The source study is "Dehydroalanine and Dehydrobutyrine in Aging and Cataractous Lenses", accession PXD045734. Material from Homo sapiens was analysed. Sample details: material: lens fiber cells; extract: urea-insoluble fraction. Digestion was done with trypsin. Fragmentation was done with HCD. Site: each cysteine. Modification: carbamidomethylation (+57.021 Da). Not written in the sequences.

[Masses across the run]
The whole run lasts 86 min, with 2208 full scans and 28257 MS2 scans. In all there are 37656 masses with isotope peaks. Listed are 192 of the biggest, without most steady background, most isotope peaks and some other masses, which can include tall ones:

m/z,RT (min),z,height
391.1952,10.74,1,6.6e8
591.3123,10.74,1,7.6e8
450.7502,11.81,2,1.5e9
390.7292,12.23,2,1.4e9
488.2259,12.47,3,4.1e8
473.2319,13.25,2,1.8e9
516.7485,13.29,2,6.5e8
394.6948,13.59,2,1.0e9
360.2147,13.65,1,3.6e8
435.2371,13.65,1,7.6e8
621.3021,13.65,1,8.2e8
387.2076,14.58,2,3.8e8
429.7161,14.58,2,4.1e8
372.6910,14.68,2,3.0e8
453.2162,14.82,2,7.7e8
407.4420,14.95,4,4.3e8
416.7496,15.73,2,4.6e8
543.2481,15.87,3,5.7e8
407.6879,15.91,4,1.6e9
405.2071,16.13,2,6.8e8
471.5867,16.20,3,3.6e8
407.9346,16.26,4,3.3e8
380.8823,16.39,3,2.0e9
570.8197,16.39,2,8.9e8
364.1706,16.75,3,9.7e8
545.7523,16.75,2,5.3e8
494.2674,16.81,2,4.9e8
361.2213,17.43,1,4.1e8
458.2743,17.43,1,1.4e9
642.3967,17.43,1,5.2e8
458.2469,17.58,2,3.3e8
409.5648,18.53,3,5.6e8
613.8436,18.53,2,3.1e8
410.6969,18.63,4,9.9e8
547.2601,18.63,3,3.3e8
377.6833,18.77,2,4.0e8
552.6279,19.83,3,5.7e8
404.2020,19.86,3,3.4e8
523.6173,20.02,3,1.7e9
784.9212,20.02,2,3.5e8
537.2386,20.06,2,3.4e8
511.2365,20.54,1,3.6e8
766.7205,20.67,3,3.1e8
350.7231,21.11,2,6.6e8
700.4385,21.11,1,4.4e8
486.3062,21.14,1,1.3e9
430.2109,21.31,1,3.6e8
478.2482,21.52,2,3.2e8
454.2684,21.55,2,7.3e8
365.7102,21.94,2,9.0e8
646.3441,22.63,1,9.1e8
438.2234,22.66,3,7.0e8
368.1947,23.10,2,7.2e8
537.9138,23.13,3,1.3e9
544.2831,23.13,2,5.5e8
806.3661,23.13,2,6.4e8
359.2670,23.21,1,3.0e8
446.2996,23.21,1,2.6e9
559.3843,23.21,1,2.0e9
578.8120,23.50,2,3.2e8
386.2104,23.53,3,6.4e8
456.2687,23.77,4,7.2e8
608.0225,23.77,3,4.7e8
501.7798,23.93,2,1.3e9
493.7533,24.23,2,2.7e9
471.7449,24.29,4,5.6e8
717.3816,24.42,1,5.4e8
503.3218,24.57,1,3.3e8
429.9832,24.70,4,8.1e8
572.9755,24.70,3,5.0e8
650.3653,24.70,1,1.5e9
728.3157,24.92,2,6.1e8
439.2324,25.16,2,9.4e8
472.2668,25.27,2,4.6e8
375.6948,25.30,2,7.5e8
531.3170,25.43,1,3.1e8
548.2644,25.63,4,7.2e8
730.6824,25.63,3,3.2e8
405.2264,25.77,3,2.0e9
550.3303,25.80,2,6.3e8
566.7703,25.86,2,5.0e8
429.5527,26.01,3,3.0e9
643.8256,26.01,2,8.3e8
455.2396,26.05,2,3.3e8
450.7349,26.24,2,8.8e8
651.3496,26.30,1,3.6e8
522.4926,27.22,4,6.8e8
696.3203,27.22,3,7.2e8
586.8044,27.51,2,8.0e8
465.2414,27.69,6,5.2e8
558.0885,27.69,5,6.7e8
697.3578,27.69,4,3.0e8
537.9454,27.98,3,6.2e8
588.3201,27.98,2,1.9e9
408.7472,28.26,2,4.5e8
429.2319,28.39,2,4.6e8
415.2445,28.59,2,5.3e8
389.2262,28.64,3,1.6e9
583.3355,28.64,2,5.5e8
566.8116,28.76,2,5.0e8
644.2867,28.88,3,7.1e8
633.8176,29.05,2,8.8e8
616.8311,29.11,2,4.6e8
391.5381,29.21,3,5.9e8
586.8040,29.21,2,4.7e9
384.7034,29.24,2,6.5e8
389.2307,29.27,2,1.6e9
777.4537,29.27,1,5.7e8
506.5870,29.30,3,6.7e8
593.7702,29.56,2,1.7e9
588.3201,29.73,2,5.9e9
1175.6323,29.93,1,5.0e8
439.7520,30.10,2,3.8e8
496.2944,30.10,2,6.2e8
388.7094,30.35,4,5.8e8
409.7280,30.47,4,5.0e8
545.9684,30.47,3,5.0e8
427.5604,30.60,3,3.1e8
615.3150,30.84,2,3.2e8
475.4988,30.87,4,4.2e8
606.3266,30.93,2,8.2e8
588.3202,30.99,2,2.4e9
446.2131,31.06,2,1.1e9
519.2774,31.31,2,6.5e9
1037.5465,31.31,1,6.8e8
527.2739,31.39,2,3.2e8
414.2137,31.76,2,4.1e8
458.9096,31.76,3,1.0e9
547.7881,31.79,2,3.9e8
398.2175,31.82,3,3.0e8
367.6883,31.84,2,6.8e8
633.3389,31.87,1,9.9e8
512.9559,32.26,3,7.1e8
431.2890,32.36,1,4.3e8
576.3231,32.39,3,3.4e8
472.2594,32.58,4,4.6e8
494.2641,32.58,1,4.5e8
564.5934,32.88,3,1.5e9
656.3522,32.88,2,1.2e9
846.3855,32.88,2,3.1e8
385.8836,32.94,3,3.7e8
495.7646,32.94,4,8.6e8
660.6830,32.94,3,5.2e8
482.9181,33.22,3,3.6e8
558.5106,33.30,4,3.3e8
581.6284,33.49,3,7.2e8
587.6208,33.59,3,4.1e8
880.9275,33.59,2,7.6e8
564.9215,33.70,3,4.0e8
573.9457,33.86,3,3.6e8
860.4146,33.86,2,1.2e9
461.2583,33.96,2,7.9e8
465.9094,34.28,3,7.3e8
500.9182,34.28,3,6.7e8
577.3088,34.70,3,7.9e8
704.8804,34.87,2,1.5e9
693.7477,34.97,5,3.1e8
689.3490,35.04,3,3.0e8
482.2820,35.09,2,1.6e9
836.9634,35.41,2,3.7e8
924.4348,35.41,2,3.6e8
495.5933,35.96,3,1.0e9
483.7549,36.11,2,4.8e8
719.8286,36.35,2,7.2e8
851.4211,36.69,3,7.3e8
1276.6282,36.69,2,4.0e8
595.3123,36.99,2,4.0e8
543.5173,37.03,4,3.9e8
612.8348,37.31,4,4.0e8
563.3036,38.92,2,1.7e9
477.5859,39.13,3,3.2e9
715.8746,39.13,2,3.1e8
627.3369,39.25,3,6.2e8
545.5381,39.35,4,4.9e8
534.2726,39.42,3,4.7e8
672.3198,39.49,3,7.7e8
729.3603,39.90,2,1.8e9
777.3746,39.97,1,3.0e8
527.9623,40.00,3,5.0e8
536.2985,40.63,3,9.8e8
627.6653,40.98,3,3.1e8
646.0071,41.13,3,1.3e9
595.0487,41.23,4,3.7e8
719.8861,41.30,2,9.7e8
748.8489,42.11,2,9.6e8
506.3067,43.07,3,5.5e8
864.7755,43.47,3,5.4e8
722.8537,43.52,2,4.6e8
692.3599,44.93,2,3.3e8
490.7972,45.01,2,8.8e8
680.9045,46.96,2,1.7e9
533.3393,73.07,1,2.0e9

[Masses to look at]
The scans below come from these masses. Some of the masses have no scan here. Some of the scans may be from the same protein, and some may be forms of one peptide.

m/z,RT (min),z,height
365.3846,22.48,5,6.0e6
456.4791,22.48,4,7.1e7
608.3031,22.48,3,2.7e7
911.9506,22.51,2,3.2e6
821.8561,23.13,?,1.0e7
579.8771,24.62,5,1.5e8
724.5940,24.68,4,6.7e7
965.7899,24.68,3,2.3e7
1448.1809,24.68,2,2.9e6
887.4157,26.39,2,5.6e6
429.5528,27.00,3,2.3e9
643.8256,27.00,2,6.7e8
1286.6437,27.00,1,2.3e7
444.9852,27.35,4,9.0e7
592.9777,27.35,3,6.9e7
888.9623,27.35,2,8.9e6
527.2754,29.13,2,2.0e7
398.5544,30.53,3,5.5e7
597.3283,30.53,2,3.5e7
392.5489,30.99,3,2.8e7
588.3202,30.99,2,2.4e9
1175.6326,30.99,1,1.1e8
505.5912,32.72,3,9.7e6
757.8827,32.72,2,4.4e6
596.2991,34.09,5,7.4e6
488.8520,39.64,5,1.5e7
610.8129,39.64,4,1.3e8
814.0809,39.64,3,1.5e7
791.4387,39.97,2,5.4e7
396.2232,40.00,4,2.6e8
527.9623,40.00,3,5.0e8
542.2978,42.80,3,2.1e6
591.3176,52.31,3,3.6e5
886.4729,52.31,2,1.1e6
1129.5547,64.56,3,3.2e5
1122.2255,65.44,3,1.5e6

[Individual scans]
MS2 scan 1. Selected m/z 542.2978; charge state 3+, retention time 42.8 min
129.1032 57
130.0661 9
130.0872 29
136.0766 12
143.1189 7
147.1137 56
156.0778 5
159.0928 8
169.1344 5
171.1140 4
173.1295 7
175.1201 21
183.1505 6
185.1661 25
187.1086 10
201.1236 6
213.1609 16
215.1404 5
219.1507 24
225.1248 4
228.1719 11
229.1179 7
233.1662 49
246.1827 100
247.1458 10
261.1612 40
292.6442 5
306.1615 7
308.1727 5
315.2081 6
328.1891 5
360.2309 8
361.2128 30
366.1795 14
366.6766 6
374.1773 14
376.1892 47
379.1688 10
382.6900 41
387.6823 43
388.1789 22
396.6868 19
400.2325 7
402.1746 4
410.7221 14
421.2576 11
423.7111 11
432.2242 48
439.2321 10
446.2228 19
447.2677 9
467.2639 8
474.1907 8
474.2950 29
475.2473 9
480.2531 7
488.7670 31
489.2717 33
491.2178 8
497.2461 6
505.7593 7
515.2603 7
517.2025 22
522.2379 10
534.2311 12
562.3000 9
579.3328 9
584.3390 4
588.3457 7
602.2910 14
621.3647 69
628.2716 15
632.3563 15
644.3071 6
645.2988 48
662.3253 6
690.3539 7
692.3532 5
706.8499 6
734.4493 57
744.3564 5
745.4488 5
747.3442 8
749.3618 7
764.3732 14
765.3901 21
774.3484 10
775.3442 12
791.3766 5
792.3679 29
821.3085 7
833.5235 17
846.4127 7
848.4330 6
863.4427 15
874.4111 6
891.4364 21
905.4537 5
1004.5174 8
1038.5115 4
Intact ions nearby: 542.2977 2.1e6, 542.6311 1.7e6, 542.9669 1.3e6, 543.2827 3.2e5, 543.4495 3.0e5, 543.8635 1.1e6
Rank 1: [Carbamyl]-SDRDKFVIFLDVK
Est. probability: 80%
Could also be: anything else (prob. 20%)
Source protein: Alpha-crystallin A chain (CRYAA, P02489), if the peptide is right
What each peak is:
* 129.1032 = y1-18
* 130.0872 = y1-17
* 147.1137 = y1
* 185.1661 = internal VI-28
* 201.1236 = internal LD-28
* 213.1609 = internal VI
* 219.1507 = internal FV-28
* 228.1719 = y2-18
* 229.1179 = internal LD
* 233.1662 = internal IF-28
* 246.1827 = y2
* 247.1458 = internal FV
* 261.1612 = internal IF
* 328.1891 = internal LDV
* 360.2309 = internal FVI
* 361.2128 = y3
* 374.1773 = a3
* 376.1892 = internal FLD
* 387.6823 = b6-18^2
* 388.1789 = b6-17^2
* 396.6868 = b6^2
* 400.2325 = internal RDK
* 402.1746 = b3
* 446.2228 = b7^2
* 474.2950 = y4
* 489.2717 = internal IFLD
* 515.2603 = internal DRDK
* 517.2025 = b4
* 621.3647 = y5
* 628.2716 = b5-17
* 645.2988 = b5
* 690.3539 = b11^2
* 734.4493 = y6
* 764.3732 = a6
* 775.3442 = b6-17
* 792.3679 = b6
* 833.5235 = y7
* 863.4427 = a7
* 874.4111 = b7-17
* 891.4364 = b7
* 1004.5174 = b8

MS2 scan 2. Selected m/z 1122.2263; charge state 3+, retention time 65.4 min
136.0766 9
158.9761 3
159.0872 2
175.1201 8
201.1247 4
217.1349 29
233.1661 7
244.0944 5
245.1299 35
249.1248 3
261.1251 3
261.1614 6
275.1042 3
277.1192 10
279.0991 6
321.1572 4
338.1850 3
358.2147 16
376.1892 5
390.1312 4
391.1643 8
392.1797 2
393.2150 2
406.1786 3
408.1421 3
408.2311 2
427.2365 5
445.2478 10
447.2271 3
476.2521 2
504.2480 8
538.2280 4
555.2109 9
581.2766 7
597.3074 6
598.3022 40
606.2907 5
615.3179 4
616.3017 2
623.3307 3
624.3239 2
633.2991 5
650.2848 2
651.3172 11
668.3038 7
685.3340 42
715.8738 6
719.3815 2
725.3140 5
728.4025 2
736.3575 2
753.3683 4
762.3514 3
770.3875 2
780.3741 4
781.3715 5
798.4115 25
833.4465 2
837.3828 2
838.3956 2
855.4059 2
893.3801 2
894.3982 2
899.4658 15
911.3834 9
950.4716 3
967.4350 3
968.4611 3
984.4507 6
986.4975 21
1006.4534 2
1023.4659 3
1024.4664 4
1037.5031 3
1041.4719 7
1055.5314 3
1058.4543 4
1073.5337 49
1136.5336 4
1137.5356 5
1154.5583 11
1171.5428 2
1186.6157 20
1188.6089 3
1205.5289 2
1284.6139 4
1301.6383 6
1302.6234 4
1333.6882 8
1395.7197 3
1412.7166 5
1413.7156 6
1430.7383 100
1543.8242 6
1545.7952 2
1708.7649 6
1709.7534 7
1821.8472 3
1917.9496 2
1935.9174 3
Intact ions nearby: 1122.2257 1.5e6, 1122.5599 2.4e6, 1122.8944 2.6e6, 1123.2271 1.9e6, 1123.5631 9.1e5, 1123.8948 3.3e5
Rank 1: LFDQFFGEGLFEYDLLPFLSSTISPYYR
Est. probability: 99%
Source protein: Alpha-crystallin A chain (CRYAA, P02489)
What each peak is:
* 136.0766 = immonium Y
* 175.1201 = y1
* 201.1247 = internal LS
* 217.1349 = internal PF-28
* 233.1661 = a2
* 244.0944 = internal DQ
* 245.1299 = internal PF
* 249.1248 = internal FE-28
* 261.1251 = internal PY
* 261.1614 = b2
* 277.1192 = internal FE
* 279.0991 = internal YD
* 321.1572 = y2-17
* 338.1850 = y2
* 358.2147 = internal LPF
* 376.1892 = b3
* 390.1312 = internal EYD-18
* 391.1643 = internal FDQ
* 408.1421 = internal EYD
* 445.2478 = internal PFLS
* 447.2271 = internal EGLF
* 476.2521 = a4
* 504.2480 = b4
* 555.2109 = internal FEYD
* 581.2766 = y4-17
* 598.3022 = y4
* 651.3172 = b5
* 668.3038 = y5-17
* 685.3340 = y5
* 715.8738 = y12^2
* 780.3741 = b6-18
* 798.4115 = y6
* 855.4059 = b7
* 899.4658 = y7
* 984.4507 = b8
* 986.4975 = y8
* 1023.4659 = b9-18
* 1041.4719 = b9
* 1055.5314 = y9-18
* 1073.5337 = y9
* 1137.5356 = b10-17
* 1154.5583 = b10
* 1186.6157 = y10
* 1301.6383 = b11
* 1333.6882 = y11
* 1412.7166 = y12-18
* 1413.7156 = y12-17
* 1430.7383 = y12
* 1543.8242 = y13
* 1708.7649 = b14
* 1821.8472 = b15

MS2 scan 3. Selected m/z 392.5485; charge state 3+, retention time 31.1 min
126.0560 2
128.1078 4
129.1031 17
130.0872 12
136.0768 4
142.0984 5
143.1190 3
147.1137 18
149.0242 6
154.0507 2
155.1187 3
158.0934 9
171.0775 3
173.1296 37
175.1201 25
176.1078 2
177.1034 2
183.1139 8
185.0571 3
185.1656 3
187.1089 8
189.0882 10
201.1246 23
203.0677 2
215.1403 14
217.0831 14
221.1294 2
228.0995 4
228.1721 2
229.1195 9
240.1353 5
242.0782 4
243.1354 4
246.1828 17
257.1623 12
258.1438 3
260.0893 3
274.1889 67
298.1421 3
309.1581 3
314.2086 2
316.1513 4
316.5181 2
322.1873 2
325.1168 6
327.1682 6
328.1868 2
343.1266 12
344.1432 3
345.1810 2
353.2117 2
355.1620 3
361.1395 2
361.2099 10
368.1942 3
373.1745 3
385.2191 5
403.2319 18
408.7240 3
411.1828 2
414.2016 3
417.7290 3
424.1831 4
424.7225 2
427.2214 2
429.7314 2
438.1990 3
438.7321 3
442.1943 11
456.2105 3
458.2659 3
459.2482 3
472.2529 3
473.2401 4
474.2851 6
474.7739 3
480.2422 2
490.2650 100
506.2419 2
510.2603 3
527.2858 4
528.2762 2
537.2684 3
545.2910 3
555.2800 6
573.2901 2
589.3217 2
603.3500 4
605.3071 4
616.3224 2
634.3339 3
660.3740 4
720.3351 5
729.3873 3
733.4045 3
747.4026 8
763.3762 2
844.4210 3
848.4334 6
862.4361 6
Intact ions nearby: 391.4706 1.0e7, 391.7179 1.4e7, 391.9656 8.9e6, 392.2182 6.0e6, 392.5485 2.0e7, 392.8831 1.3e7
Rank 1: TVLDSGISEVR
Est. probability: 99%
Source protein: Alpha-crystallin A chain (CRYAA, P02489)
What each peak is:
* 158.0934 = y1-17
* 173.1296 = a2
* 175.1201 = y1
* 183.1139 = b2-18
* 185.0571 = internal DS-18
* 189.0882 = internal SE-28
* 201.1246 = b2
* 203.0677 = internal DS
* 217.0831 = internal SE
* 229.1195 = internal LD
* 242.0782 = internal DSG-18
* 257.1623 = y2-17
* 260.0893 = internal DSG
* 274.1889 = y2
* 298.1421 = internal LDS-18
* 314.2086 = b3
* 316.1513 = internal LDS
* 328.1868 = internal VLD
* 345.1810 = internal SGIS
* 373.1745 = internal LDSG
* 385.2191 = y3-18
* 403.2319 = y3
* 472.2529 = y4-18
* 473.2401 = y4-17
* 490.2650 = y4
* 555.2800 = b6-18
* 573.2901 = b6
* 603.3500 = y5
* 660.3740 = y6
* 729.3873 = y7-18
* 747.4026 = y7
* 844.4210 = y8-18
* 862.4361 = y8

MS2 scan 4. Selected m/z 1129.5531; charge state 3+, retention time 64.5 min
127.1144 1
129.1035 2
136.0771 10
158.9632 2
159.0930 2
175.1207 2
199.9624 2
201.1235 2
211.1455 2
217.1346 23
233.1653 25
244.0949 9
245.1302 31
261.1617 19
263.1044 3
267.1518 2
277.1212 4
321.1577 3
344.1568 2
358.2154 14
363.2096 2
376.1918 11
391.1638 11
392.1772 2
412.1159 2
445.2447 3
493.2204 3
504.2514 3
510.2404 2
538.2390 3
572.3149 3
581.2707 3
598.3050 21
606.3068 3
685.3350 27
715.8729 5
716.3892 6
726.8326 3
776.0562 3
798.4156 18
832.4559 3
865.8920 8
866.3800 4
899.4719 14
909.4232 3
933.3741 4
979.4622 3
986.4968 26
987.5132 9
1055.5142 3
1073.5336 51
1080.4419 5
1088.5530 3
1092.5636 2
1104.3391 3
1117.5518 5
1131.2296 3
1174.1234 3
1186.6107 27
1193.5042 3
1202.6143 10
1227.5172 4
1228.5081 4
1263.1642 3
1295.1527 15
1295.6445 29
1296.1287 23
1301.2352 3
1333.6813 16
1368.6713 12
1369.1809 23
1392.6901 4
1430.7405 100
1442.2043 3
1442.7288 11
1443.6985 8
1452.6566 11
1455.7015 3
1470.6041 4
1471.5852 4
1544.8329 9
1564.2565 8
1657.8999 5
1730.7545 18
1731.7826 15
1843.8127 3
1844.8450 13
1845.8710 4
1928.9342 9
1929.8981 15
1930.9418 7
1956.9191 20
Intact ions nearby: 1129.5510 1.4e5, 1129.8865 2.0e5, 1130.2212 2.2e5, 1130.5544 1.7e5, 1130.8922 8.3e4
Compared with scan 2, the neutral mass is about 21.98 Da heavier. The peaks in common include scan 2's y6, y7, y8, y9, y10, y11, y12 and y12^2. Moved by the same mass: that scan's b14 to 1730.7545, b15 to 1843.8127.
Rank 1: LFDQFFGEGLFEYDLLPFLSSTISPYYR + a sodium ion in place of a proton (+21.982 Da) (site open)
Est. probability: 90%
Source protein: Alpha-crystallin A chain (CRYAA, P02489)
What each peak is:
* 136.0771 = immonium Y
* 175.1207 = y1
* 201.1235 = internal LS
* 211.1455 = internal LP
* 217.1346 = internal PF-28
* 233.1653 = a2
* 244.0949 = internal DQ
* 245.1302 = internal PF
* 261.1617 = b2
* 263.1044 = internal FD
* 277.1212 = internal FE
* 321.1577 = y2-17
* 358.2154 = internal LPF
* 376.1918 = b3
* 391.1638 = internal FDQ
* 445.2447 = internal PFLS
* 504.2514 = b4
* 581.2707 = y4-17
* 598.3050 = y4
* 685.3350 = y5
* 715.8729 = y12^2
* 798.4156 = y6
* 899.4719 = y7
* 986.4968 = y8
* 1055.5142 = y9-18
* 1073.5336 = y9
* 1186.6107 = y10
* 1295.1527 = y22^2
* 1295.6445 = y22^2 iso1
* 1333.6813 = y11
* 1368.6713 = y23^2
* 1369.1809 = y23^2 iso1
* 1430.7405 = y12
* 1442.2043 = y24^2
* 1452.6566 = b12
* 1730.7545 = b14
* 1843.8127 = b15
* 1956.9191 = b16

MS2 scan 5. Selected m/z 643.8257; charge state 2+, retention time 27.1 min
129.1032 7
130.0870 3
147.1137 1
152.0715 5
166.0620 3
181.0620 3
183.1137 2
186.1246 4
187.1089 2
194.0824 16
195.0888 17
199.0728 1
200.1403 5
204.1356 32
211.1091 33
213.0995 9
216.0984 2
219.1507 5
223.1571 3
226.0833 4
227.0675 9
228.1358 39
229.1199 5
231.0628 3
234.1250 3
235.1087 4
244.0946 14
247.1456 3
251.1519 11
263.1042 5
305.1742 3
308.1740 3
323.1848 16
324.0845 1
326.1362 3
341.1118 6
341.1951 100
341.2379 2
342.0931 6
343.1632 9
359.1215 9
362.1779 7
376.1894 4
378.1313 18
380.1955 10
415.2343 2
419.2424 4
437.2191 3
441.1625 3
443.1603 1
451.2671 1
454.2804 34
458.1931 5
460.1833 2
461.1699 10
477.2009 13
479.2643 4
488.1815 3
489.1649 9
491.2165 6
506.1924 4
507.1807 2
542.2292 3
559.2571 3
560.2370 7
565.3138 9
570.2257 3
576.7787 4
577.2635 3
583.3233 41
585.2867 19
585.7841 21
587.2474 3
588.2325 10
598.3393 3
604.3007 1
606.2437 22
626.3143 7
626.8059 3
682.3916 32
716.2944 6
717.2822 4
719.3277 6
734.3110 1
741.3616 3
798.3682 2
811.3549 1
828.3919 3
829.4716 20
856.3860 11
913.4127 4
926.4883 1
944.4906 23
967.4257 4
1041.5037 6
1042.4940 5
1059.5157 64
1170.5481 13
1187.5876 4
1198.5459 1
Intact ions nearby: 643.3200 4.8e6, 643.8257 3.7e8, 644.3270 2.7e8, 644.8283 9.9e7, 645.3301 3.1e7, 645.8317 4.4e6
Rank 1: VQDDFVEIHGK
Est. probability: 99%
Source protein: Alpha-crystallin A chain (CRYAA, P02489)
What each peak is:
* 129.1032 = y1-18
* 130.0870 = y1-17
* 147.1137 = y1
* 186.1246 = y2-18
* 187.1089 = y2-17
* 195.0888 = internal HG
* 200.1403 = a2
* 204.1356 = y2
* 211.1091 = b2-17
* 216.0984 = internal QD-28
* 219.1507 = internal FV-28
* 223.1571 = internal IH-28
* 228.1358 = b2
* 229.1199 = internal VE
* 231.0628 = internal DD
* 235.1087 = internal DF-28
* 244.0946 = internal QD
* 247.1456 = internal FV
* 251.1519 = internal IH
* 263.1042 = internal DF
* 308.1740 = internal IHG
* 323.1848 = y3-18
* 326.1362 = b3-17
* 341.1951 = y3
* 343.1632 = b3
* 359.1215 = internal QDD
* 376.1894 = internal FVE
* 378.1313 = internal DDF
* 380.1955 = internal EIH
* 415.2343 = y7^2
* 437.2191 = internal EIHG
* 441.1625 = b4-17
* 454.2804 = y4
* 458.1931 = b4
* 477.2009 = internal DDFV
* 479.2643 = internal VEIH
* 491.2165 = internal DFVE
* 506.1924 = internal QDDF
* 565.3138 = y5-18
* 583.3233 = y5
* 585.2867 = y10-18^2
* 585.7841 = y10-17^2
* 587.2474 = b5-18
* 588.2325 = b5-17
* 682.3916 = y6
* 944.4906 = y8
* 1041.5037 = y9-18
* 1042.4940 = y9-17
* 1059.5157 = y9
* 1170.5481 = y10-17

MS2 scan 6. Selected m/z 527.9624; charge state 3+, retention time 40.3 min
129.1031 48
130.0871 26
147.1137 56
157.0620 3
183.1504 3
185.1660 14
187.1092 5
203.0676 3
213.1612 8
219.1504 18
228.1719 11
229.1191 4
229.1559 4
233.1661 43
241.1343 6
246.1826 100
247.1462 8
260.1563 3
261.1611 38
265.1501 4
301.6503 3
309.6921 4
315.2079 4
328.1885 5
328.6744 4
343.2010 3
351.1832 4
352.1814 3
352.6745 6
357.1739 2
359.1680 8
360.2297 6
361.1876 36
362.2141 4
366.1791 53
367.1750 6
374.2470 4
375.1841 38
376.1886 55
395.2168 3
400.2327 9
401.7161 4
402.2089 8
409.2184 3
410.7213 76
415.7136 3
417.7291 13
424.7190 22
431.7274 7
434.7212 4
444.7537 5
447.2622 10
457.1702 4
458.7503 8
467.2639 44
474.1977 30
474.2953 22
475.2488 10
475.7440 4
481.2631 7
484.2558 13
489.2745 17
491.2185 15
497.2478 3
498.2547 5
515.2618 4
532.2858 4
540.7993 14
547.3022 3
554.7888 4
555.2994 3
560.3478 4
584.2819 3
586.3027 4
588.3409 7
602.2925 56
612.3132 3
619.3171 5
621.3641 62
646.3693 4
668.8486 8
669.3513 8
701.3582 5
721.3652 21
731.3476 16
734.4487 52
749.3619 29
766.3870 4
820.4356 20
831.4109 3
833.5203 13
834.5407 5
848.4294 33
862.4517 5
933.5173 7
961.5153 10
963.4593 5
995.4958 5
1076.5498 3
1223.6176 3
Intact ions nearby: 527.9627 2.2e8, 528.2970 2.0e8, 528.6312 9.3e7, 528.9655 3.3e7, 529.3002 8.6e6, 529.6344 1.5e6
Rank 1: SDRDKFVIFLDVK
Est. probability: 99%
Source protein: Alpha-crystallin A chain (CRYAA, P02489)
What each peak is:
* 129.1031 = y1-18
* 130.0871 = y1-17
* 147.1137 = y1
* 185.1660 = internal VI-28
* 203.0676 = b2
* 213.1612 = internal VI
* 219.1504 = internal FV-28
* 228.1719 = y2-18
* 229.1191 = internal LD
* 229.1559 = y2-17
* 233.1661 = internal IF-28
* 246.1826 = y2
* 247.1462 = internal FV
* 261.1611 = internal IF
* 301.6503 = b5^2
* 328.1885 = internal LDV
* 343.2010 = y3-18
* 359.1680 = b3
* 360.2297 = internal FVI
* 366.1791 = b6-18^2
* 374.2470 = internal IFL
* 375.1841 = b6^2
* 376.1886 = internal FLD
* 400.2327 = internal RDK
* 415.7136 = b7-18^2
* 424.7190 = b7^2
* 457.1702 = b4-17
* 474.1977 = b4
* 474.2953 = y4
* 481.2631 = b8^2
* 489.2745 = internal IFLD
* 515.2618 = internal DRDK
* 547.3022 = internal RDKF
* 584.2819 = b5-18
* 602.2925 = b5
* 621.3641 = y5
* 668.8486 = b11^2
* 669.3513 = b11^2 iso1
* 721.3652 = a6
* 731.3476 = b6-18
* 734.4487 = y6
* 749.3619 = b6
* 820.4356 = a7
* 831.4109 = b7-17
* 833.5203 = y7
* 848.4294 = b7
* 933.5173 = a8
* 961.5153 = b8

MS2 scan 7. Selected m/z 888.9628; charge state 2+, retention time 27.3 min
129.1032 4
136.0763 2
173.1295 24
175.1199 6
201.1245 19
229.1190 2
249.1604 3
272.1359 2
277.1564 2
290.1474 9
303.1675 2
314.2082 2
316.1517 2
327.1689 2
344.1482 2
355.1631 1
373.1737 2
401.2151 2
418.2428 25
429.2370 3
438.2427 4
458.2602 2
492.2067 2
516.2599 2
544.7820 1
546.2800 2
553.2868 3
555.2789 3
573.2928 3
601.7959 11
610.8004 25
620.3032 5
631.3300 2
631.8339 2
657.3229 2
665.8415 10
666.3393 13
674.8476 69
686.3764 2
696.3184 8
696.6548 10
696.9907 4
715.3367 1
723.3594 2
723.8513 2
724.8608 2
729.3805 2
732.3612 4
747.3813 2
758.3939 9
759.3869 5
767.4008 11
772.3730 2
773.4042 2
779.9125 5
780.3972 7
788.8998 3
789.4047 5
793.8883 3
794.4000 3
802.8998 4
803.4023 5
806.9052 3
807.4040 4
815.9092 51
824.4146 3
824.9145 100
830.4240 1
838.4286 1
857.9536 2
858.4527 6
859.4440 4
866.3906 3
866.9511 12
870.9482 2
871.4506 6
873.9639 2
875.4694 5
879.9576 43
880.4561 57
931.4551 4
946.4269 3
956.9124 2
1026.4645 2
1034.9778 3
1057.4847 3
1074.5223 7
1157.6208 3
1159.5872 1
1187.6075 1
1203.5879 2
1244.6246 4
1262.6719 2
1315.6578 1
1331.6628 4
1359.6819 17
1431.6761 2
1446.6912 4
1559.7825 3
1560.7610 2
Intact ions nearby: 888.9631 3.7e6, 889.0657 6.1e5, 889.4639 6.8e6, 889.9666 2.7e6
Relative to scan 3, the neutral mass is about 601.29 Da heavier. The peaks in common include that scan's b2, b3 and b6. Moved by the same mass: that scan's y2 to 875.4694 (y7 here).
Rank 1: TVLDSGISEVRSDRDK
Est. probability: 99%
Source protein: Alpha-crystallin A chain (CRYAA, P02489)
What each peak is:
* 129.1032 = y1-18
* 173.1295 = a2
* 201.1245 = b2
* 229.1190 = internal LD
* 272.1359 = internal DR
* 314.2082 = b3
* 316.1517 = internal LDS
* 373.1737 = internal LDSG
* 401.2151 = y3-17
* 418.2428 = y3
* 429.2370 = b4
* 546.2800 = y9^2
* 555.2789 = b6-18
* 573.2928 = b6
* 620.3032 = y5
* 631.3300 = y11^2
* 631.8339 = y11^2 iso1
* 665.8415 = y12-18^2
* 666.3393 = y12-17^2
* 674.8476 = y12^2
* 686.3764 = b7
* 723.3594 = y13-18^2
* 723.8513 = y13-17^2
* 732.3612 = y13^2
* 758.3939 = b14^2
* 759.3869 = y6-17
* 773.4042 = b8
* 780.3972 = y14-17^2
* 788.8998 = y14^2
* 789.4047 = y14^2 iso1
* 806.9052 = b15-18^2
* 807.4040 = b15-17^2
* 815.9092 = b15^2
* 838.4286 = y15^2
* 858.4527 = y7-17
* 875.4694 = y7
* 879.9576 = precursor-18^2
* 880.4561 = precursor-17^2
* 1074.5223 = y9-17
* 1157.6208 = b11
* 1187.6075 = y10-17
* 1331.6628 = y12-17
* 1359.6819 = b13
* 1446.6912 = y13-17
* 1559.7825 = y14-17

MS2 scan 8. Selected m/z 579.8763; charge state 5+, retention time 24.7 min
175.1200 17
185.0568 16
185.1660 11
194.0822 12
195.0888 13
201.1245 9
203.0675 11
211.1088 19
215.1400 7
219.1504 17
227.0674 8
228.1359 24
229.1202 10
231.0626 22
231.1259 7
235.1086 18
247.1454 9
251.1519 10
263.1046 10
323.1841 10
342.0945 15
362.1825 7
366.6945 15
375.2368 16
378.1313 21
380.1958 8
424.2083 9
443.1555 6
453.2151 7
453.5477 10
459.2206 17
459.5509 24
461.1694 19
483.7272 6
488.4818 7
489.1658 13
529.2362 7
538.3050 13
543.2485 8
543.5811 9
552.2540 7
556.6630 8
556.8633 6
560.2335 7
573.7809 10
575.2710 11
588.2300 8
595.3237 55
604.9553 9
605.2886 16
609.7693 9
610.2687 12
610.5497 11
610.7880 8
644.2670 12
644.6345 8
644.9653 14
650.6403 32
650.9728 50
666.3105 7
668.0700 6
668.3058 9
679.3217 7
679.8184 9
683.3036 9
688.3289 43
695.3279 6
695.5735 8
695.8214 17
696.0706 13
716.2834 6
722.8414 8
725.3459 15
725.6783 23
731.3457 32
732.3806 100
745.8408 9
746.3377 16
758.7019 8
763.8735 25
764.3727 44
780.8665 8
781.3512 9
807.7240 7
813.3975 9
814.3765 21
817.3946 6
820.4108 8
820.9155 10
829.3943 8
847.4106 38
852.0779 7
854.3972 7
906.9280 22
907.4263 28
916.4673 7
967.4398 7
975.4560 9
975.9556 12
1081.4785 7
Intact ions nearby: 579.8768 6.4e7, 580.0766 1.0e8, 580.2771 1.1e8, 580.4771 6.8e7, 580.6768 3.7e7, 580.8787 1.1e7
Rank 1: VQDDFVEIHGKHN[Deamidated]ERQDDHGYISR
Est. probability: 95%
Could also be: VQDDFVEIHGKHNERQ[Deamidated]DDHGYISR (prob. 5%)
Source protein: Alpha-crystallin A chain (CRYAA, P02489)
What each peak is, taking the likeliest candidate:
* 175.1200 = y1
* 195.0888 = internal HG
* 201.1245 = internal IS
* 203.0675 = internal DD-28
* 211.1088 = b2-17
* 219.1504 = internal FV-28
* 228.1359 = b2
* 229.1202 = internal VE
* 231.0626 = internal DD
* 235.1086 = internal DF-28
* 247.1454 = internal FV
* 251.1519 = internal IH
* 263.1046 = internal DF
* 323.1841 = internal HGK
* 362.1825 = internal EIH-18
* 366.6945 = y6^2
* 375.2368 = y3
* 378.1313 = internal DDF
* 380.1958 = internal EIH
* 424.2083 = y7^2
* 459.2206 = y11^3
* 459.5509 = y11^3 iso1
* 529.2362 = internal N[Deamidated]ERQ
* 538.3050 = y4
* 543.2485 = y13^3
* 543.5811 = y13^3 iso1
* 588.2300 = b5-17
* 595.3237 = y5
* 604.9553 = y15^3
* 605.2886 = y15^3 iso1
* 650.6403 = y16^3
* 650.9728 = y16^3 iso1
* 679.3217 = y11-18^2
* 679.8184 = y11-17^2
* 688.3289 = y11^2
* 731.3457 = y18^3
* 732.3806 = y6
* 745.8408 = y12^2
* 764.3727 = y19^3
* 813.3975 = y20^3
* 814.3765 = y13^2
* 829.3943 = y7-18
* 847.4106 = y7
* 906.9280 = y15^2
* 907.4263 = y15^2 iso1
* 975.4560 = y16^2
* 975.9556 = y16^2 iso1

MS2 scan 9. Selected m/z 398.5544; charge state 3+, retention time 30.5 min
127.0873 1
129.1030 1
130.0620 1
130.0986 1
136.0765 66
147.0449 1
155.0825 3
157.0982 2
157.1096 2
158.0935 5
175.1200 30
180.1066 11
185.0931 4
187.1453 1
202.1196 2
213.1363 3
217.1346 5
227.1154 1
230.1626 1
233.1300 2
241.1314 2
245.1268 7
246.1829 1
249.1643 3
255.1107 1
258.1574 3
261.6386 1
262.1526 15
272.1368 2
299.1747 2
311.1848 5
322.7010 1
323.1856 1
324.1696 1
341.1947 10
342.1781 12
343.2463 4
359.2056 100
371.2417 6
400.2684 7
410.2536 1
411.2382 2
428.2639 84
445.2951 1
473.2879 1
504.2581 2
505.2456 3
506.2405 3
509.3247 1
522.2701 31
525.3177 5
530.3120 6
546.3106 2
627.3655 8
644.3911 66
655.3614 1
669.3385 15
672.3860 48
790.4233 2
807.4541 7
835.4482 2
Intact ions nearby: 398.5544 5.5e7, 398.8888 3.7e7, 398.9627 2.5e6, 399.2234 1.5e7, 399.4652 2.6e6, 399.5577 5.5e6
Rank 1: RTLGPFYPSR
Est. probability: 99%
Source protein: Alpha-crystallin A chain (CRYAA, P02489)
What each peak is:
* 127.0873 = internal GP-28
* 136.0765 = immonium Y
* 155.0825 = internal GP
* 157.0982 = internal PS-28
* 157.1096 = y1-18
* 158.0935 = y1-17
* 175.1200 = y1
* 180.1066 = y3^2
* 185.0931 = internal PS
* 230.1626 = a2
* 241.1314 = b2-17
* 245.1268 = y2-17
* 258.1574 = b2
* 261.6386 = y4^2
* 262.1526 = y2
* 341.1947 = y3-18
* 342.1781 = y3-17
* 343.2463 = a3
* 359.2056 = y3
* 371.2417 = b3
* 400.2684 = a4
* 410.2536 = b4-18
* 411.2382 = b4-17
* 428.2639 = b4
* 504.2581 = y4-18
* 505.2456 = y4-17
* 522.2701 = y4
* 525.3177 = b5
* 644.3911 = a6
* 655.3614 = b6-17
* 669.3385 = y5
* 672.3860 = b6
* 807.4541 = a7
* 835.4482 = b7

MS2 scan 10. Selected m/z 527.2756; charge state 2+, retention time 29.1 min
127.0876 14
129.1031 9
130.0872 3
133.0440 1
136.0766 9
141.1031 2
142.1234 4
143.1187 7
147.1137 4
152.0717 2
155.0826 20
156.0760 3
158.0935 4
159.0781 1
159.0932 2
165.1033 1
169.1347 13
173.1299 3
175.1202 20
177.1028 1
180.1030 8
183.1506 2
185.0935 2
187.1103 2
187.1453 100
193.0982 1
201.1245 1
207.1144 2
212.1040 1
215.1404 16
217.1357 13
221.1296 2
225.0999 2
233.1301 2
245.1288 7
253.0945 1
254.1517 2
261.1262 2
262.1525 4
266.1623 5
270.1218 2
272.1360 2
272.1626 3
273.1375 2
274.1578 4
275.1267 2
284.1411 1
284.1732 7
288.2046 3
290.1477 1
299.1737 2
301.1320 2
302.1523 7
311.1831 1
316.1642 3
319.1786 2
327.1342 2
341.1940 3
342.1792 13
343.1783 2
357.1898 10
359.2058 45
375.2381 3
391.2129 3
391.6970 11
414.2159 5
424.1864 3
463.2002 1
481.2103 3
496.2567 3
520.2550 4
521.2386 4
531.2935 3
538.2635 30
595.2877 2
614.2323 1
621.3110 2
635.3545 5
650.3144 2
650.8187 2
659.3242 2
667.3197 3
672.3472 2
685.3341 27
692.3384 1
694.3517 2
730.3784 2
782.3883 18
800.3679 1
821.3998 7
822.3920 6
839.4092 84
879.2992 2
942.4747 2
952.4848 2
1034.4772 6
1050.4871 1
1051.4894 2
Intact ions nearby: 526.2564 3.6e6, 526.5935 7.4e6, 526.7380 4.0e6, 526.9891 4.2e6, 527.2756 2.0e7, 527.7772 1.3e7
Rank 1: no peptide assigned

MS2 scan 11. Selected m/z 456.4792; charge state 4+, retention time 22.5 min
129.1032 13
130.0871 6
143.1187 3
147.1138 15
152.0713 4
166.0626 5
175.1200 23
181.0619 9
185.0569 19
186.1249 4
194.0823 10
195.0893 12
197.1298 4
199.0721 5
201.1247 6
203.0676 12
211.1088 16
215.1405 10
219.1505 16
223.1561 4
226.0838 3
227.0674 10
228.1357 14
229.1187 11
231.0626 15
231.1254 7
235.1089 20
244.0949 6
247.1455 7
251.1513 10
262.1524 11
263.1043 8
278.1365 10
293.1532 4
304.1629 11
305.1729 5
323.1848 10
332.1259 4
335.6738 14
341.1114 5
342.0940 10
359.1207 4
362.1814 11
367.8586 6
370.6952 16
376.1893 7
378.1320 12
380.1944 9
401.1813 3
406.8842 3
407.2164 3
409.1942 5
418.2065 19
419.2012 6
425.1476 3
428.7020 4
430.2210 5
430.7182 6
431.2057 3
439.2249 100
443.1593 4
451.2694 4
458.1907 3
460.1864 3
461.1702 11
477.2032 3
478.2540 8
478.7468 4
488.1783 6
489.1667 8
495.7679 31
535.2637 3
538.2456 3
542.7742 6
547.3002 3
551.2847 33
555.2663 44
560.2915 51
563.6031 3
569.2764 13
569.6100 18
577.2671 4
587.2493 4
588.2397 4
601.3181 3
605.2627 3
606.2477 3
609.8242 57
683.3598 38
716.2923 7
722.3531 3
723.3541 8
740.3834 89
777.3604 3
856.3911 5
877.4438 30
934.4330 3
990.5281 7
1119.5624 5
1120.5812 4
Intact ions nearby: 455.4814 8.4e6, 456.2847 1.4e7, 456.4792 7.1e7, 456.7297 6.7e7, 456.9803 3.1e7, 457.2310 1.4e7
Compared with scan 5, the neutral mass is about 536.25 Da heavier. Shared peaks include that scan's b2 and b4. Moved by the same mass: that scan's y1 to 683.3598 (y5 here), y2 to 740.3834 (y6 here), y3 to 877.4438 (y7 here), y4 to 990.5281 (y8 here), y5 to 1119.5624 (y9 here).
Rank 1: VQDDFVEIHGKHNER
Est. probability: 99%
Source protein: Alpha-crystallin A chain (CRYAA, P02489)
What each peak is:
* 175.1200 = y1
* 186.1249 = internal GK
* 195.0893 = internal HG
* 201.1247 = internal VE-28
* 203.0676 = internal DD-28
* 211.1088 = b2-17
* 219.1505 = internal FV-28
* 223.1561 = internal IH-28
* 228.1357 = b2
* 229.1187 = internal VE
* 231.0626 = internal DD
* 235.1089 = internal DF-28
* 244.0949 = internal QD
* 247.1455 = internal FV
* 251.1513 = internal IH
* 263.1043 = internal DF
* 278.1365 = y4^2
* 293.1532 = y7^3
* 304.1629 = y2
* 323.1848 = internal HGK
* 359.1207 = internal QDD
* 362.1814 = y6-17^2
* 370.6952 = y6^2
* 376.1893 = internal FVE
* 378.1320 = internal DDF
* 380.1944 = internal EIH
* 401.1813 = y3-17
* 406.8842 = y10^3
* 407.2164 = y10^3 iso1
* 418.2065 = y3
* 430.2210 = y7-18^2
* 439.2249 = y7^2
* 458.1907 = b4
* 477.2032 = internal DDFV
* 495.7679 = y8^2
* 551.2847 = y9-18^2
* 555.2663 = y4
* 560.2915 = y9^2
* 577.2671 = a5
* 587.2493 = b5-18
* 605.2627 = b5
* 609.8242 = y10^2
* 683.3598 = y5
* 723.3541 = y6-17
* 740.3834 = y6
* 877.4438 = y7
* 990.5281 = y8
* 1119.5624 = y9

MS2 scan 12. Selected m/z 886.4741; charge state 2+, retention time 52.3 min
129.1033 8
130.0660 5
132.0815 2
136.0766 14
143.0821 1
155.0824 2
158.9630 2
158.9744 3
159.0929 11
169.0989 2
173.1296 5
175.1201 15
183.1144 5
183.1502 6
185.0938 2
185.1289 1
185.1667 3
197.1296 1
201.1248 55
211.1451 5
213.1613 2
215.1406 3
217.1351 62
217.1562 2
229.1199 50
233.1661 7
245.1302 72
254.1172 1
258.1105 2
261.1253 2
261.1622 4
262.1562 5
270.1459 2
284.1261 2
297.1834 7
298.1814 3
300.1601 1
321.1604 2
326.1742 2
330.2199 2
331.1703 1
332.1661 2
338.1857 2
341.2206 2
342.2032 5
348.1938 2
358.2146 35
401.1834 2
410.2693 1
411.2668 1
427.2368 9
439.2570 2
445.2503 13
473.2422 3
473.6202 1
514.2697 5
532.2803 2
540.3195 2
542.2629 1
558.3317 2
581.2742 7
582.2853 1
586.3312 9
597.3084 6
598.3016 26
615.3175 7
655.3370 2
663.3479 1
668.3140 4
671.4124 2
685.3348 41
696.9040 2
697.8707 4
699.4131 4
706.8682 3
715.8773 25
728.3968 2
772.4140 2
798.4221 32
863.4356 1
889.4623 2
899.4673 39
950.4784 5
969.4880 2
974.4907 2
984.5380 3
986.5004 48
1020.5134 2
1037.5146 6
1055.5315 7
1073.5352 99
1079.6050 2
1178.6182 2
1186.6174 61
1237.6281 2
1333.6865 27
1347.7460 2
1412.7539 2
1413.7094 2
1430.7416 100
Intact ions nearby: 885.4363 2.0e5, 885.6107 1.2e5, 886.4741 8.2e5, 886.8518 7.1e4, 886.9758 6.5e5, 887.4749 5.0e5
Against scan 2, the neutral mass is about 1592.72 Da lighter. The peaks in common include scan 2's y6, y7, y8, y9, y10, y11, y12 and y12^2. Moved by the same mass: that scan's b15 to 229.1199 (b2 here).
Rank 1: DLLPFLSSTISPYYR
Est. probability: 99%
Source protein: Alpha-crystallin A chain (CRYAA, P02489)
What each peak is:
* 136.0766 = immonium Y
* 175.1201 = y1
* 183.1502 = internal LP-28
* 185.0938 = internal SP
* 197.1296 = internal TI-18
* 201.1248 = a2
* 211.1451 = internal LP
* 215.1406 = internal TI
* 217.1351 = internal PF-28
* 229.1199 = b2
* 233.1661 = internal FL-28
* 245.1302 = internal PF
* 261.1253 = internal PY
* 261.1622 = internal FL
* 321.1604 = y2-17
* 338.1857 = y2
* 342.2032 = b3
* 348.1938 = internal FLS
* 358.2146 = internal LPF
* 439.2570 = b4
* 445.2503 = internal PFLS
* 532.2803 = internal PFLSS
* 558.3317 = a5
* 581.2742 = y4-17
* 586.3312 = b5
* 598.3016 = y4
* 668.3140 = y5-17
* 671.4124 = a6
* 685.3348 = y5
* 699.4131 = b6
* 706.8682 = y12-18^2
* 715.8773 = y12^2
* 772.4140 = y13^2
* 798.4221 = y6
* 899.4673 = y7
* 986.5004 = y8
* 1055.5315 = y9-18
* 1073.5352 = y9
* 1186.6174 = y10
* 1333.6865 = y11
* 1413.7094 = y12-17
* 1430.7416 = y12

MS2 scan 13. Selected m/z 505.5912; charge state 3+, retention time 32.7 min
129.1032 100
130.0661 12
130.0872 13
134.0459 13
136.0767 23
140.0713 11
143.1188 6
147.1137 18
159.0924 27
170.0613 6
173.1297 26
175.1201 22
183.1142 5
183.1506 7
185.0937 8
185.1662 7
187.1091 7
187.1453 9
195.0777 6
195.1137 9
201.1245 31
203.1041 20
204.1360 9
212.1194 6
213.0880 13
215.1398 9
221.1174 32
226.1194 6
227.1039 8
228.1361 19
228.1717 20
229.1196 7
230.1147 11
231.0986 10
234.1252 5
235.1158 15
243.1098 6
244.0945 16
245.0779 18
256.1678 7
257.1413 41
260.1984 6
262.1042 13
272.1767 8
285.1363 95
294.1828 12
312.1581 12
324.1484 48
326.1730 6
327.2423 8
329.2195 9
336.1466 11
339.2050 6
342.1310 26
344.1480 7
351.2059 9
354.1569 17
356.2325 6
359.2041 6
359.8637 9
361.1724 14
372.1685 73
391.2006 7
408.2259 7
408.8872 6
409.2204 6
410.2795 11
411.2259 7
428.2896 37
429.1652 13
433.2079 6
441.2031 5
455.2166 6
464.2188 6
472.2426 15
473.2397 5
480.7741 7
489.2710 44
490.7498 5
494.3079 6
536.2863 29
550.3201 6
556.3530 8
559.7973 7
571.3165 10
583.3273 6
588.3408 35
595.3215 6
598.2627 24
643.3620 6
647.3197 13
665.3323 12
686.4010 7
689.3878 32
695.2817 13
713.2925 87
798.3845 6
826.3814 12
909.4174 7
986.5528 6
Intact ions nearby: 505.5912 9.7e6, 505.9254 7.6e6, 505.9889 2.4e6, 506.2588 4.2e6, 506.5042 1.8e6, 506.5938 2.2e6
Rank 1: HFSPEDLTVKVQD
Est. probability: 99%
Source protein: Alpha-crystallin A chain (CRYAA, P02489)
What each peak is:
* 134.0459 = y1
* 235.1158 = b4^2
* 244.0945 = y2-18
* 245.0779 = y2-17
* 257.1413 = a2
* 262.1042 = y2
* 285.1363 = b2
* 327.2423 = internal VKV
* 329.2195 = internal TVK
* 342.1310 = internal PED
* 344.1480 = y3-17
* 354.1569 = b3-18
* 356.2325 = internal KVQ
* 361.1724 = y3
* 372.1685 = b3
* 428.2896 = internal TVKV
* 429.1652 = internal SPED
* 455.2166 = b8-18^2
* 464.2188 = b8^2
* 472.2426 = y4-17
* 489.2710 = y4
* 571.3165 = y5-17
* 588.3408 = y5
* 598.2627 = b5
* 689.3878 = y6
* 695.2817 = b6-18
* 713.2925 = b6
* 798.3845 = a7
* 826.3814 = b7
* 909.4174 = b8-18

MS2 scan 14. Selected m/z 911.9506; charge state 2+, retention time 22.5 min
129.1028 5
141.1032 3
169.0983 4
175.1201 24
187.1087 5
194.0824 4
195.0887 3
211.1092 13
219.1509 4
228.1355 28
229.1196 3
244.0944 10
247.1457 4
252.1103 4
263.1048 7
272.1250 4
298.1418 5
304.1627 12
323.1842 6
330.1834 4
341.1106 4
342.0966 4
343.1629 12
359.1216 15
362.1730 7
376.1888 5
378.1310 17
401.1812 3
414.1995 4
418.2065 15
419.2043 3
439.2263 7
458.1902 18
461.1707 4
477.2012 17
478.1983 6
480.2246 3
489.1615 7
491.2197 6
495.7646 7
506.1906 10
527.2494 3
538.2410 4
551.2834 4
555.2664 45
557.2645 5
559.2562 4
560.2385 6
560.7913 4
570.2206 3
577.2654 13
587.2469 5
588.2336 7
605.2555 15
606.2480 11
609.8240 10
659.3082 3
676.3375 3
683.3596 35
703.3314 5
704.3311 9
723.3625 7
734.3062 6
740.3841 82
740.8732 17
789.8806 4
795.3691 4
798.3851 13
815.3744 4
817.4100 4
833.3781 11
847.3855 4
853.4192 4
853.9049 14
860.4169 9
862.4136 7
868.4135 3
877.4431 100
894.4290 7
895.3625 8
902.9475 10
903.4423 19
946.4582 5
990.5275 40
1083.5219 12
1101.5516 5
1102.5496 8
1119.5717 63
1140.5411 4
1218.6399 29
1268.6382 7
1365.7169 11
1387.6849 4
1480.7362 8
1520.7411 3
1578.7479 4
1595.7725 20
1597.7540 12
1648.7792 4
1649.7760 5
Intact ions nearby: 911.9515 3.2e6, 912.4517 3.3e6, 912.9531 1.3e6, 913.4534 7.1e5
The same neutral mass as scan 11, at another charge and at about the same time. The peaks in common include scan 11's y5, y6, y7, y7^2, y8, y8^2, y9 and y10^2.
Rank 1: VQDDFVEIHGKHNER
Est. probability: 99%
Source protein: Alpha-crystallin A chain (CRYAA, P02489)
What each peak is:
* 175.1201 = y1
* 195.0887 = internal HG
* 211.1092 = b2-17
* 219.1509 = internal FV-28
* 228.1355 = b2
* 229.1196 = internal VE
* 244.0944 = internal QD
* 247.1457 = internal FV
* 252.1103 = internal HN
* 263.1048 = internal DF
* 304.1627 = y2
* 323.1842 = internal HGK
* 343.1629 = b3
* 359.1216 = internal QDD
* 362.1730 = internal DFV
* 376.1888 = internal FVE
* 378.1310 = internal DDF
* 401.1812 = y3-17
* 418.2065 = y3
* 439.2263 = y7^2
* 458.1902 = b4
* 477.2012 = internal DDFV
* 491.2197 = internal DFVE
* 495.7646 = y8^2
* 506.1906 = internal QDDF
* 538.2410 = y4-17
* 551.2834 = y9-18^2
* 555.2664 = y4
* 577.2654 = a5
* 587.2469 = b5-18
* 588.2336 = b5-17
* 605.2555 = b5
* 609.8240 = y10^2
* 676.3375 = a6
* 683.3596 = y5
* 704.3311 = b6
* 723.3625 = y6-17
* 740.3841 = y6
* 740.8732 = y12^2
* 798.3851 = y13^2
* 833.3781 = b7
* 853.9049 = y14-17^2
* 860.4169 = y7-17
* 862.4136 = y14^2
* 877.4431 = y7
* 902.9475 = precursor-18^2
* 903.4423 = precursor-17^2
* 946.4582 = b8
* 990.5275 = y8
* 1083.5219 = b9
* 1101.5516 = y9-18
* 1102.5496 = y9-17
* 1119.5717 = y9
* 1140.5411 = b10
* 1218.6399 = y10
* 1268.6382 = b11
* 1365.7169 = y11
* 1387.6849 = b12-18
* 1480.7362 = y12
* 1578.7479 = y13-17
* 1595.7725 = y13
* 1648.7792 = b14
* 1649.7760 = b14 iso1

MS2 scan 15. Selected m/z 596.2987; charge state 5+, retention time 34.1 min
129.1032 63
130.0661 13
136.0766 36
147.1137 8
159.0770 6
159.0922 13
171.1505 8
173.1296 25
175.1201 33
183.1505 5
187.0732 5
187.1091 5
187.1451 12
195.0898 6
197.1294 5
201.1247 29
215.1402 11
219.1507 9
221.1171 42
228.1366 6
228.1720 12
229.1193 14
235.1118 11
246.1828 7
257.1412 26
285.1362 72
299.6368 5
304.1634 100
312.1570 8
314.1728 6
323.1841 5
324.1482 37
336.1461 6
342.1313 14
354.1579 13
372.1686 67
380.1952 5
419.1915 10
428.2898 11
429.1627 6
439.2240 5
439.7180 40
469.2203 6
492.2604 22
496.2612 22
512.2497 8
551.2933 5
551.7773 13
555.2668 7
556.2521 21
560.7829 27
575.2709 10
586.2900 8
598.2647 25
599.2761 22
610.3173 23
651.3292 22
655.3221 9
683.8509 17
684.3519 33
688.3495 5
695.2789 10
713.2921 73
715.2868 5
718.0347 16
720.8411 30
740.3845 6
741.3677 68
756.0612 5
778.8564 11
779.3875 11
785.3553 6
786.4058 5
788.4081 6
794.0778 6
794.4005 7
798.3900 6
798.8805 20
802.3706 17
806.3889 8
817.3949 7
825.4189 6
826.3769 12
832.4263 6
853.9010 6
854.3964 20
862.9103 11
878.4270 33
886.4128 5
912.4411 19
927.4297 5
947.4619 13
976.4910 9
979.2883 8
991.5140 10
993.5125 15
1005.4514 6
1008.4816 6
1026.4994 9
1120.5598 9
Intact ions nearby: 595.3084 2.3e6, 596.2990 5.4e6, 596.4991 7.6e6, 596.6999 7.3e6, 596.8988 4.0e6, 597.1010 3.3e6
Compared with scan 13, this peptide measures about 1462.71 Da heavier. Shared peaks include that scan's b2, b3, b4^2, b5, b6 and b7.
Rank 1: HFSPEDLTVKVQDDFVEIHGKHN[Deamidated]ER
Est. probability: 99%
Source protein: Alpha-crystallin A chain (CRYAA, P02489)
What each peak is:
* 173.1296 = internal TV-28
* 175.1201 = y1
* 187.1451 = internal LT-28
* 195.0898 = internal HG
* 197.1294 = internal LT-18
* 201.1247 = internal TV
* 215.1402 = internal LT
* 228.1366 = internal VQ
* 228.1720 = internal VK
* 229.1193 = internal DL
* 235.1118 = b4^2
* 257.1412 = a2
* 285.1362 = b2
* 299.6368 = b5^2
* 304.1634 = y2
* 323.1841 = internal HGK
* 342.1313 = internal PED
* 354.1579 = b3-18
* 372.1686 = b3
* 380.1952 = internal EIH
* 419.1915 = y3
* 428.2898 = internal TVKV
* 429.1627 = internal SPED
* 439.7180 = y7^2
* 469.2203 = b4
* 496.2612 = y8^2
* 551.7773 = y9-18^2
* 556.2521 = y4
* 560.7829 = y9^2
* 598.2647 = b5
* 610.3173 = y10^2
* 651.3292 = y16^3
* 683.8509 = y11^2
* 684.3519 = y5
* 695.2789 = b6-18
* 713.2921 = b6
* 718.0347 = y18^3
* 741.3677 = y6
* 794.0778 = y20^3
* 798.8805 = y13^2
* 806.3889 = b14^2
* 826.3769 = b7
* 853.9010 = y14-18^2
* 854.3964 = y14-17^2
* 862.9103 = y14^2
* 878.4270 = y7
* 912.4411 = y15^2
* 927.4297 = b8
* 947.4619 = y24^3
* 976.4910 = y16^2
* 991.5140 = y8
* 1008.4816 = b9-18
* 1026.4994 = b9
* 1120.5598 = y9

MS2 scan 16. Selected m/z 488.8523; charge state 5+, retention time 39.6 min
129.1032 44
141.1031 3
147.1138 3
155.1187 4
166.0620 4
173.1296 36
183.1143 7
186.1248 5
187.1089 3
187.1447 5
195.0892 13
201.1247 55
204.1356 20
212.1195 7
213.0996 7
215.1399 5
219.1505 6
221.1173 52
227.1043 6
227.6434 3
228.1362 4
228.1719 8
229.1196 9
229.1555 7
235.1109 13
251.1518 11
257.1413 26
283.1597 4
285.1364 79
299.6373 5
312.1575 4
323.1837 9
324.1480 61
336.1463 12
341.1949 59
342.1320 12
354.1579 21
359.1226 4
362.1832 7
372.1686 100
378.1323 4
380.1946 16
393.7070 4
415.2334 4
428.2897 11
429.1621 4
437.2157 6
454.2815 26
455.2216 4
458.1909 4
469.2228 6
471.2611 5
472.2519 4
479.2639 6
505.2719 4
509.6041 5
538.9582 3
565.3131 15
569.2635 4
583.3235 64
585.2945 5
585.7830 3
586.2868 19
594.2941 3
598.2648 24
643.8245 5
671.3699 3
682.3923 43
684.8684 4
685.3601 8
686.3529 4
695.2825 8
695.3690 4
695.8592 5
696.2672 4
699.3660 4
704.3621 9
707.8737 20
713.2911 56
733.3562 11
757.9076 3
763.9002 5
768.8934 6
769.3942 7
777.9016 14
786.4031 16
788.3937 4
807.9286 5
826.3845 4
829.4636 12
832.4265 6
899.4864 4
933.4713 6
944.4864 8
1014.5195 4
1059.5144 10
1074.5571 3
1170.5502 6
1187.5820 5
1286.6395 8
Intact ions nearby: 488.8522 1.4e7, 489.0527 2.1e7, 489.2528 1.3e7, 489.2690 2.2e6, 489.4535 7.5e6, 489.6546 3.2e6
Relative to scan 13, this peptide measures about 925.47 Da heavier. Shared peaks include that scan's b2, b3, b4^2, b5, b6 and b7. Shifted by that mass: that scan's y1 to 1059.5144 (y9 here), y2 to 1187.5820 (y10 here), y3 to 1286.6395 (y11 here).
Rank 1: HFSPEDLTVKVQDDFVEIHGK
Est. probability: 99%
Source protein: Alpha-crystallin A chain (CRYAA, P02489)
What each peak is:
* 129.1032 = y1-18
* 147.1138 = y1
* 173.1296 = internal TV-28
* 183.1143 = internal TV-18
* 186.1248 = y2-18
* 187.1089 = y2-17
* 187.1447 = internal LT-28
* 195.0892 = internal HG
* 201.1247 = internal TV
* 204.1356 = y2
* 215.1399 = internal LT
* 227.1043 = internal PE
* 227.6434 = y4^2
* 228.1362 = y6^3
* 228.1719 = internal VK
* 229.1196 = internal DL
* 235.1109 = b4^2
* 251.1518 = internal IH
* 257.1413 = a2
* 283.1597 = y5-18^2
* 285.1364 = b2
* 299.6373 = b5^2
* 323.1837 = y3-18
* 341.1949 = y3
* 342.1320 = internal PED
* 354.1579 = b3-18
* 359.1226 = internal QDD
* 362.1832 = internal EIH-18
* 372.1686 = b3
* 378.1323 = internal DDF
* 380.1946 = internal EIH
* 415.2334 = y7^2
* 428.2897 = internal TVKV
* 429.1621 = internal SPED
* 437.2157 = internal EIHG
* 454.2815 = y4
* 458.1909 = internal VQDD
* 469.2228 = b4
* 471.2611 = internal KVQD
* 472.2519 = y12^3
* 479.2639 = internal VEIH
* 505.2719 = y13^3
* 538.9582 = y14^3
* 565.3131 = y5-18
* 583.3235 = y5
* 585.2945 = y10-18^2
* 585.7830 = y10-17^2
* 594.2941 = y10^2
* 598.2648 = b5
* 643.8245 = y11^2
* 682.3923 = y6
* 695.2825 = b6-18
* 699.3660 = y12-17^2
* 707.8737 = y12^2
* 713.2911 = b6
* 807.9286 = y14^2
* 826.3845 = b7
* 829.4636 = y7
* 944.4864 = y8
* 1059.5144 = y9
* 1170.5502 = y10-17
* 1187.5820 = y10
* 1286.6395 = y11

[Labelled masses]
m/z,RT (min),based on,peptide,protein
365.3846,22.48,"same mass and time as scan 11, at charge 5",VQDDFVEIHGKHNER,CRYAA
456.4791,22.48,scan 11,VQDDFVEIHGKHNER,CRYAA
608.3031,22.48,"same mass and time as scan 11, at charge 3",VQDDFVEIHGKHNER,CRYAA
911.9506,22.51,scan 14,VQDDFVEIHGKHNER,CRYAA
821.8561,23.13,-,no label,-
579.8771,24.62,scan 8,VQDDFVEIHGKHN[Deamidated]ERQDDHGYISR (site uncertain),CRYAA
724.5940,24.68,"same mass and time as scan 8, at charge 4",VQDDFVEIHGKHN[Deamidated]ERQDDHGYISR (site uncertain),CRYAA
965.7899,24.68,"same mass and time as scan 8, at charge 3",VQDDFVEIHGKHN[Deamidated]ERQDDHGYISR (site uncertain),CRYAA
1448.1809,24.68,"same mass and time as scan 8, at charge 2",VQDDFVEIHGKHN[Deamidated]ERQDDHGYISR (site uncertain),CRYAA
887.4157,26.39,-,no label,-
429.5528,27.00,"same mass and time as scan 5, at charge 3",VQDDFVEIHGK,CRYAA
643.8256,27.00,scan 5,VQDDFVEIHGK,CRYAA
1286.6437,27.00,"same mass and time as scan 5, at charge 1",VQDDFVEIHGK,CRYAA
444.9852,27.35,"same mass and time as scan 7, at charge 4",TVLDSGISEVRSDRDK,CRYAA
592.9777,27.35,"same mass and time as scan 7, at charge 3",TVLDSGISEVRSDRDK,CRYAA
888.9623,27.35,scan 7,TVLDSGISEVRSDRDK,CRYAA
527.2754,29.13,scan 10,no label,-
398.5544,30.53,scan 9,RTLGPFYPSR,CRYAA
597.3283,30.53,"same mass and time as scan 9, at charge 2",RTLGPFYPSR,CRYAA
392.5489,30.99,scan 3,TVLDSGISEVR,CRYAA
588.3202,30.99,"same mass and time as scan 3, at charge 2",TVLDSGISEVR,CRYAA
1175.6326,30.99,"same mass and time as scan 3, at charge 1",TVLDSGISEVR,CRYAA
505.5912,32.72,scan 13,HFSPEDLTVKVQD,CRYAA
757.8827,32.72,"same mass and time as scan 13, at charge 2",HFSPEDLTVKVQD,CRYAA
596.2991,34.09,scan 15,HFSPEDLTVKVQDDFVEIHGKHN[Deamidated]ER,CRYAA
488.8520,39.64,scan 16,HFSPEDLTVKVQDDFVEIHGK,CRYAA
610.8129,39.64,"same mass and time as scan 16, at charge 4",HFSPEDLTVKVQDDFVEIHGK,CRYAA
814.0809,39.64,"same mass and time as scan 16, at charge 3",HFSPEDLTVKVQDDFVEIHGK,CRYAA
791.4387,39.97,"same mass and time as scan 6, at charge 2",SDRDKFVIFLDVK,CRYAA
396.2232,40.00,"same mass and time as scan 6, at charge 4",SDRDKFVIFLDVK,CRYAA
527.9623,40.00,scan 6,SDRDKFVIFLDVK,CRYAA
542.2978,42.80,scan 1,[Carbamyl]-SDRDKFVIFLDVK (uncertain),"CRYAA, if the peptide is right"
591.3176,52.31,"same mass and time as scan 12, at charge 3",DLLPFLSSTISPYYR,CRYAA
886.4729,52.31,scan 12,DLLPFLSSTISPYYR,CRYAA
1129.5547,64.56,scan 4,LFDQFFGEGLFEYDLLPFLSSTISPYYR + a sodium ion in place of a proton (+21.982 Da) (site open),CRYAA
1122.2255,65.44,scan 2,LFDQFFGEGLFEYDLLPFLSSTISPYYR,CRYAA

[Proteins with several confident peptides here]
- Scans 2, 3, 4, 5, 6, 7, 8, 9, 11, 12, 13, 14, 15 and 16: 12 peptides of Alpha-crystallin A chain (CRYAA, P02489). These scans cover residues 12-49 and 55-112 of its 173 residues. Scan 1 may belong here too.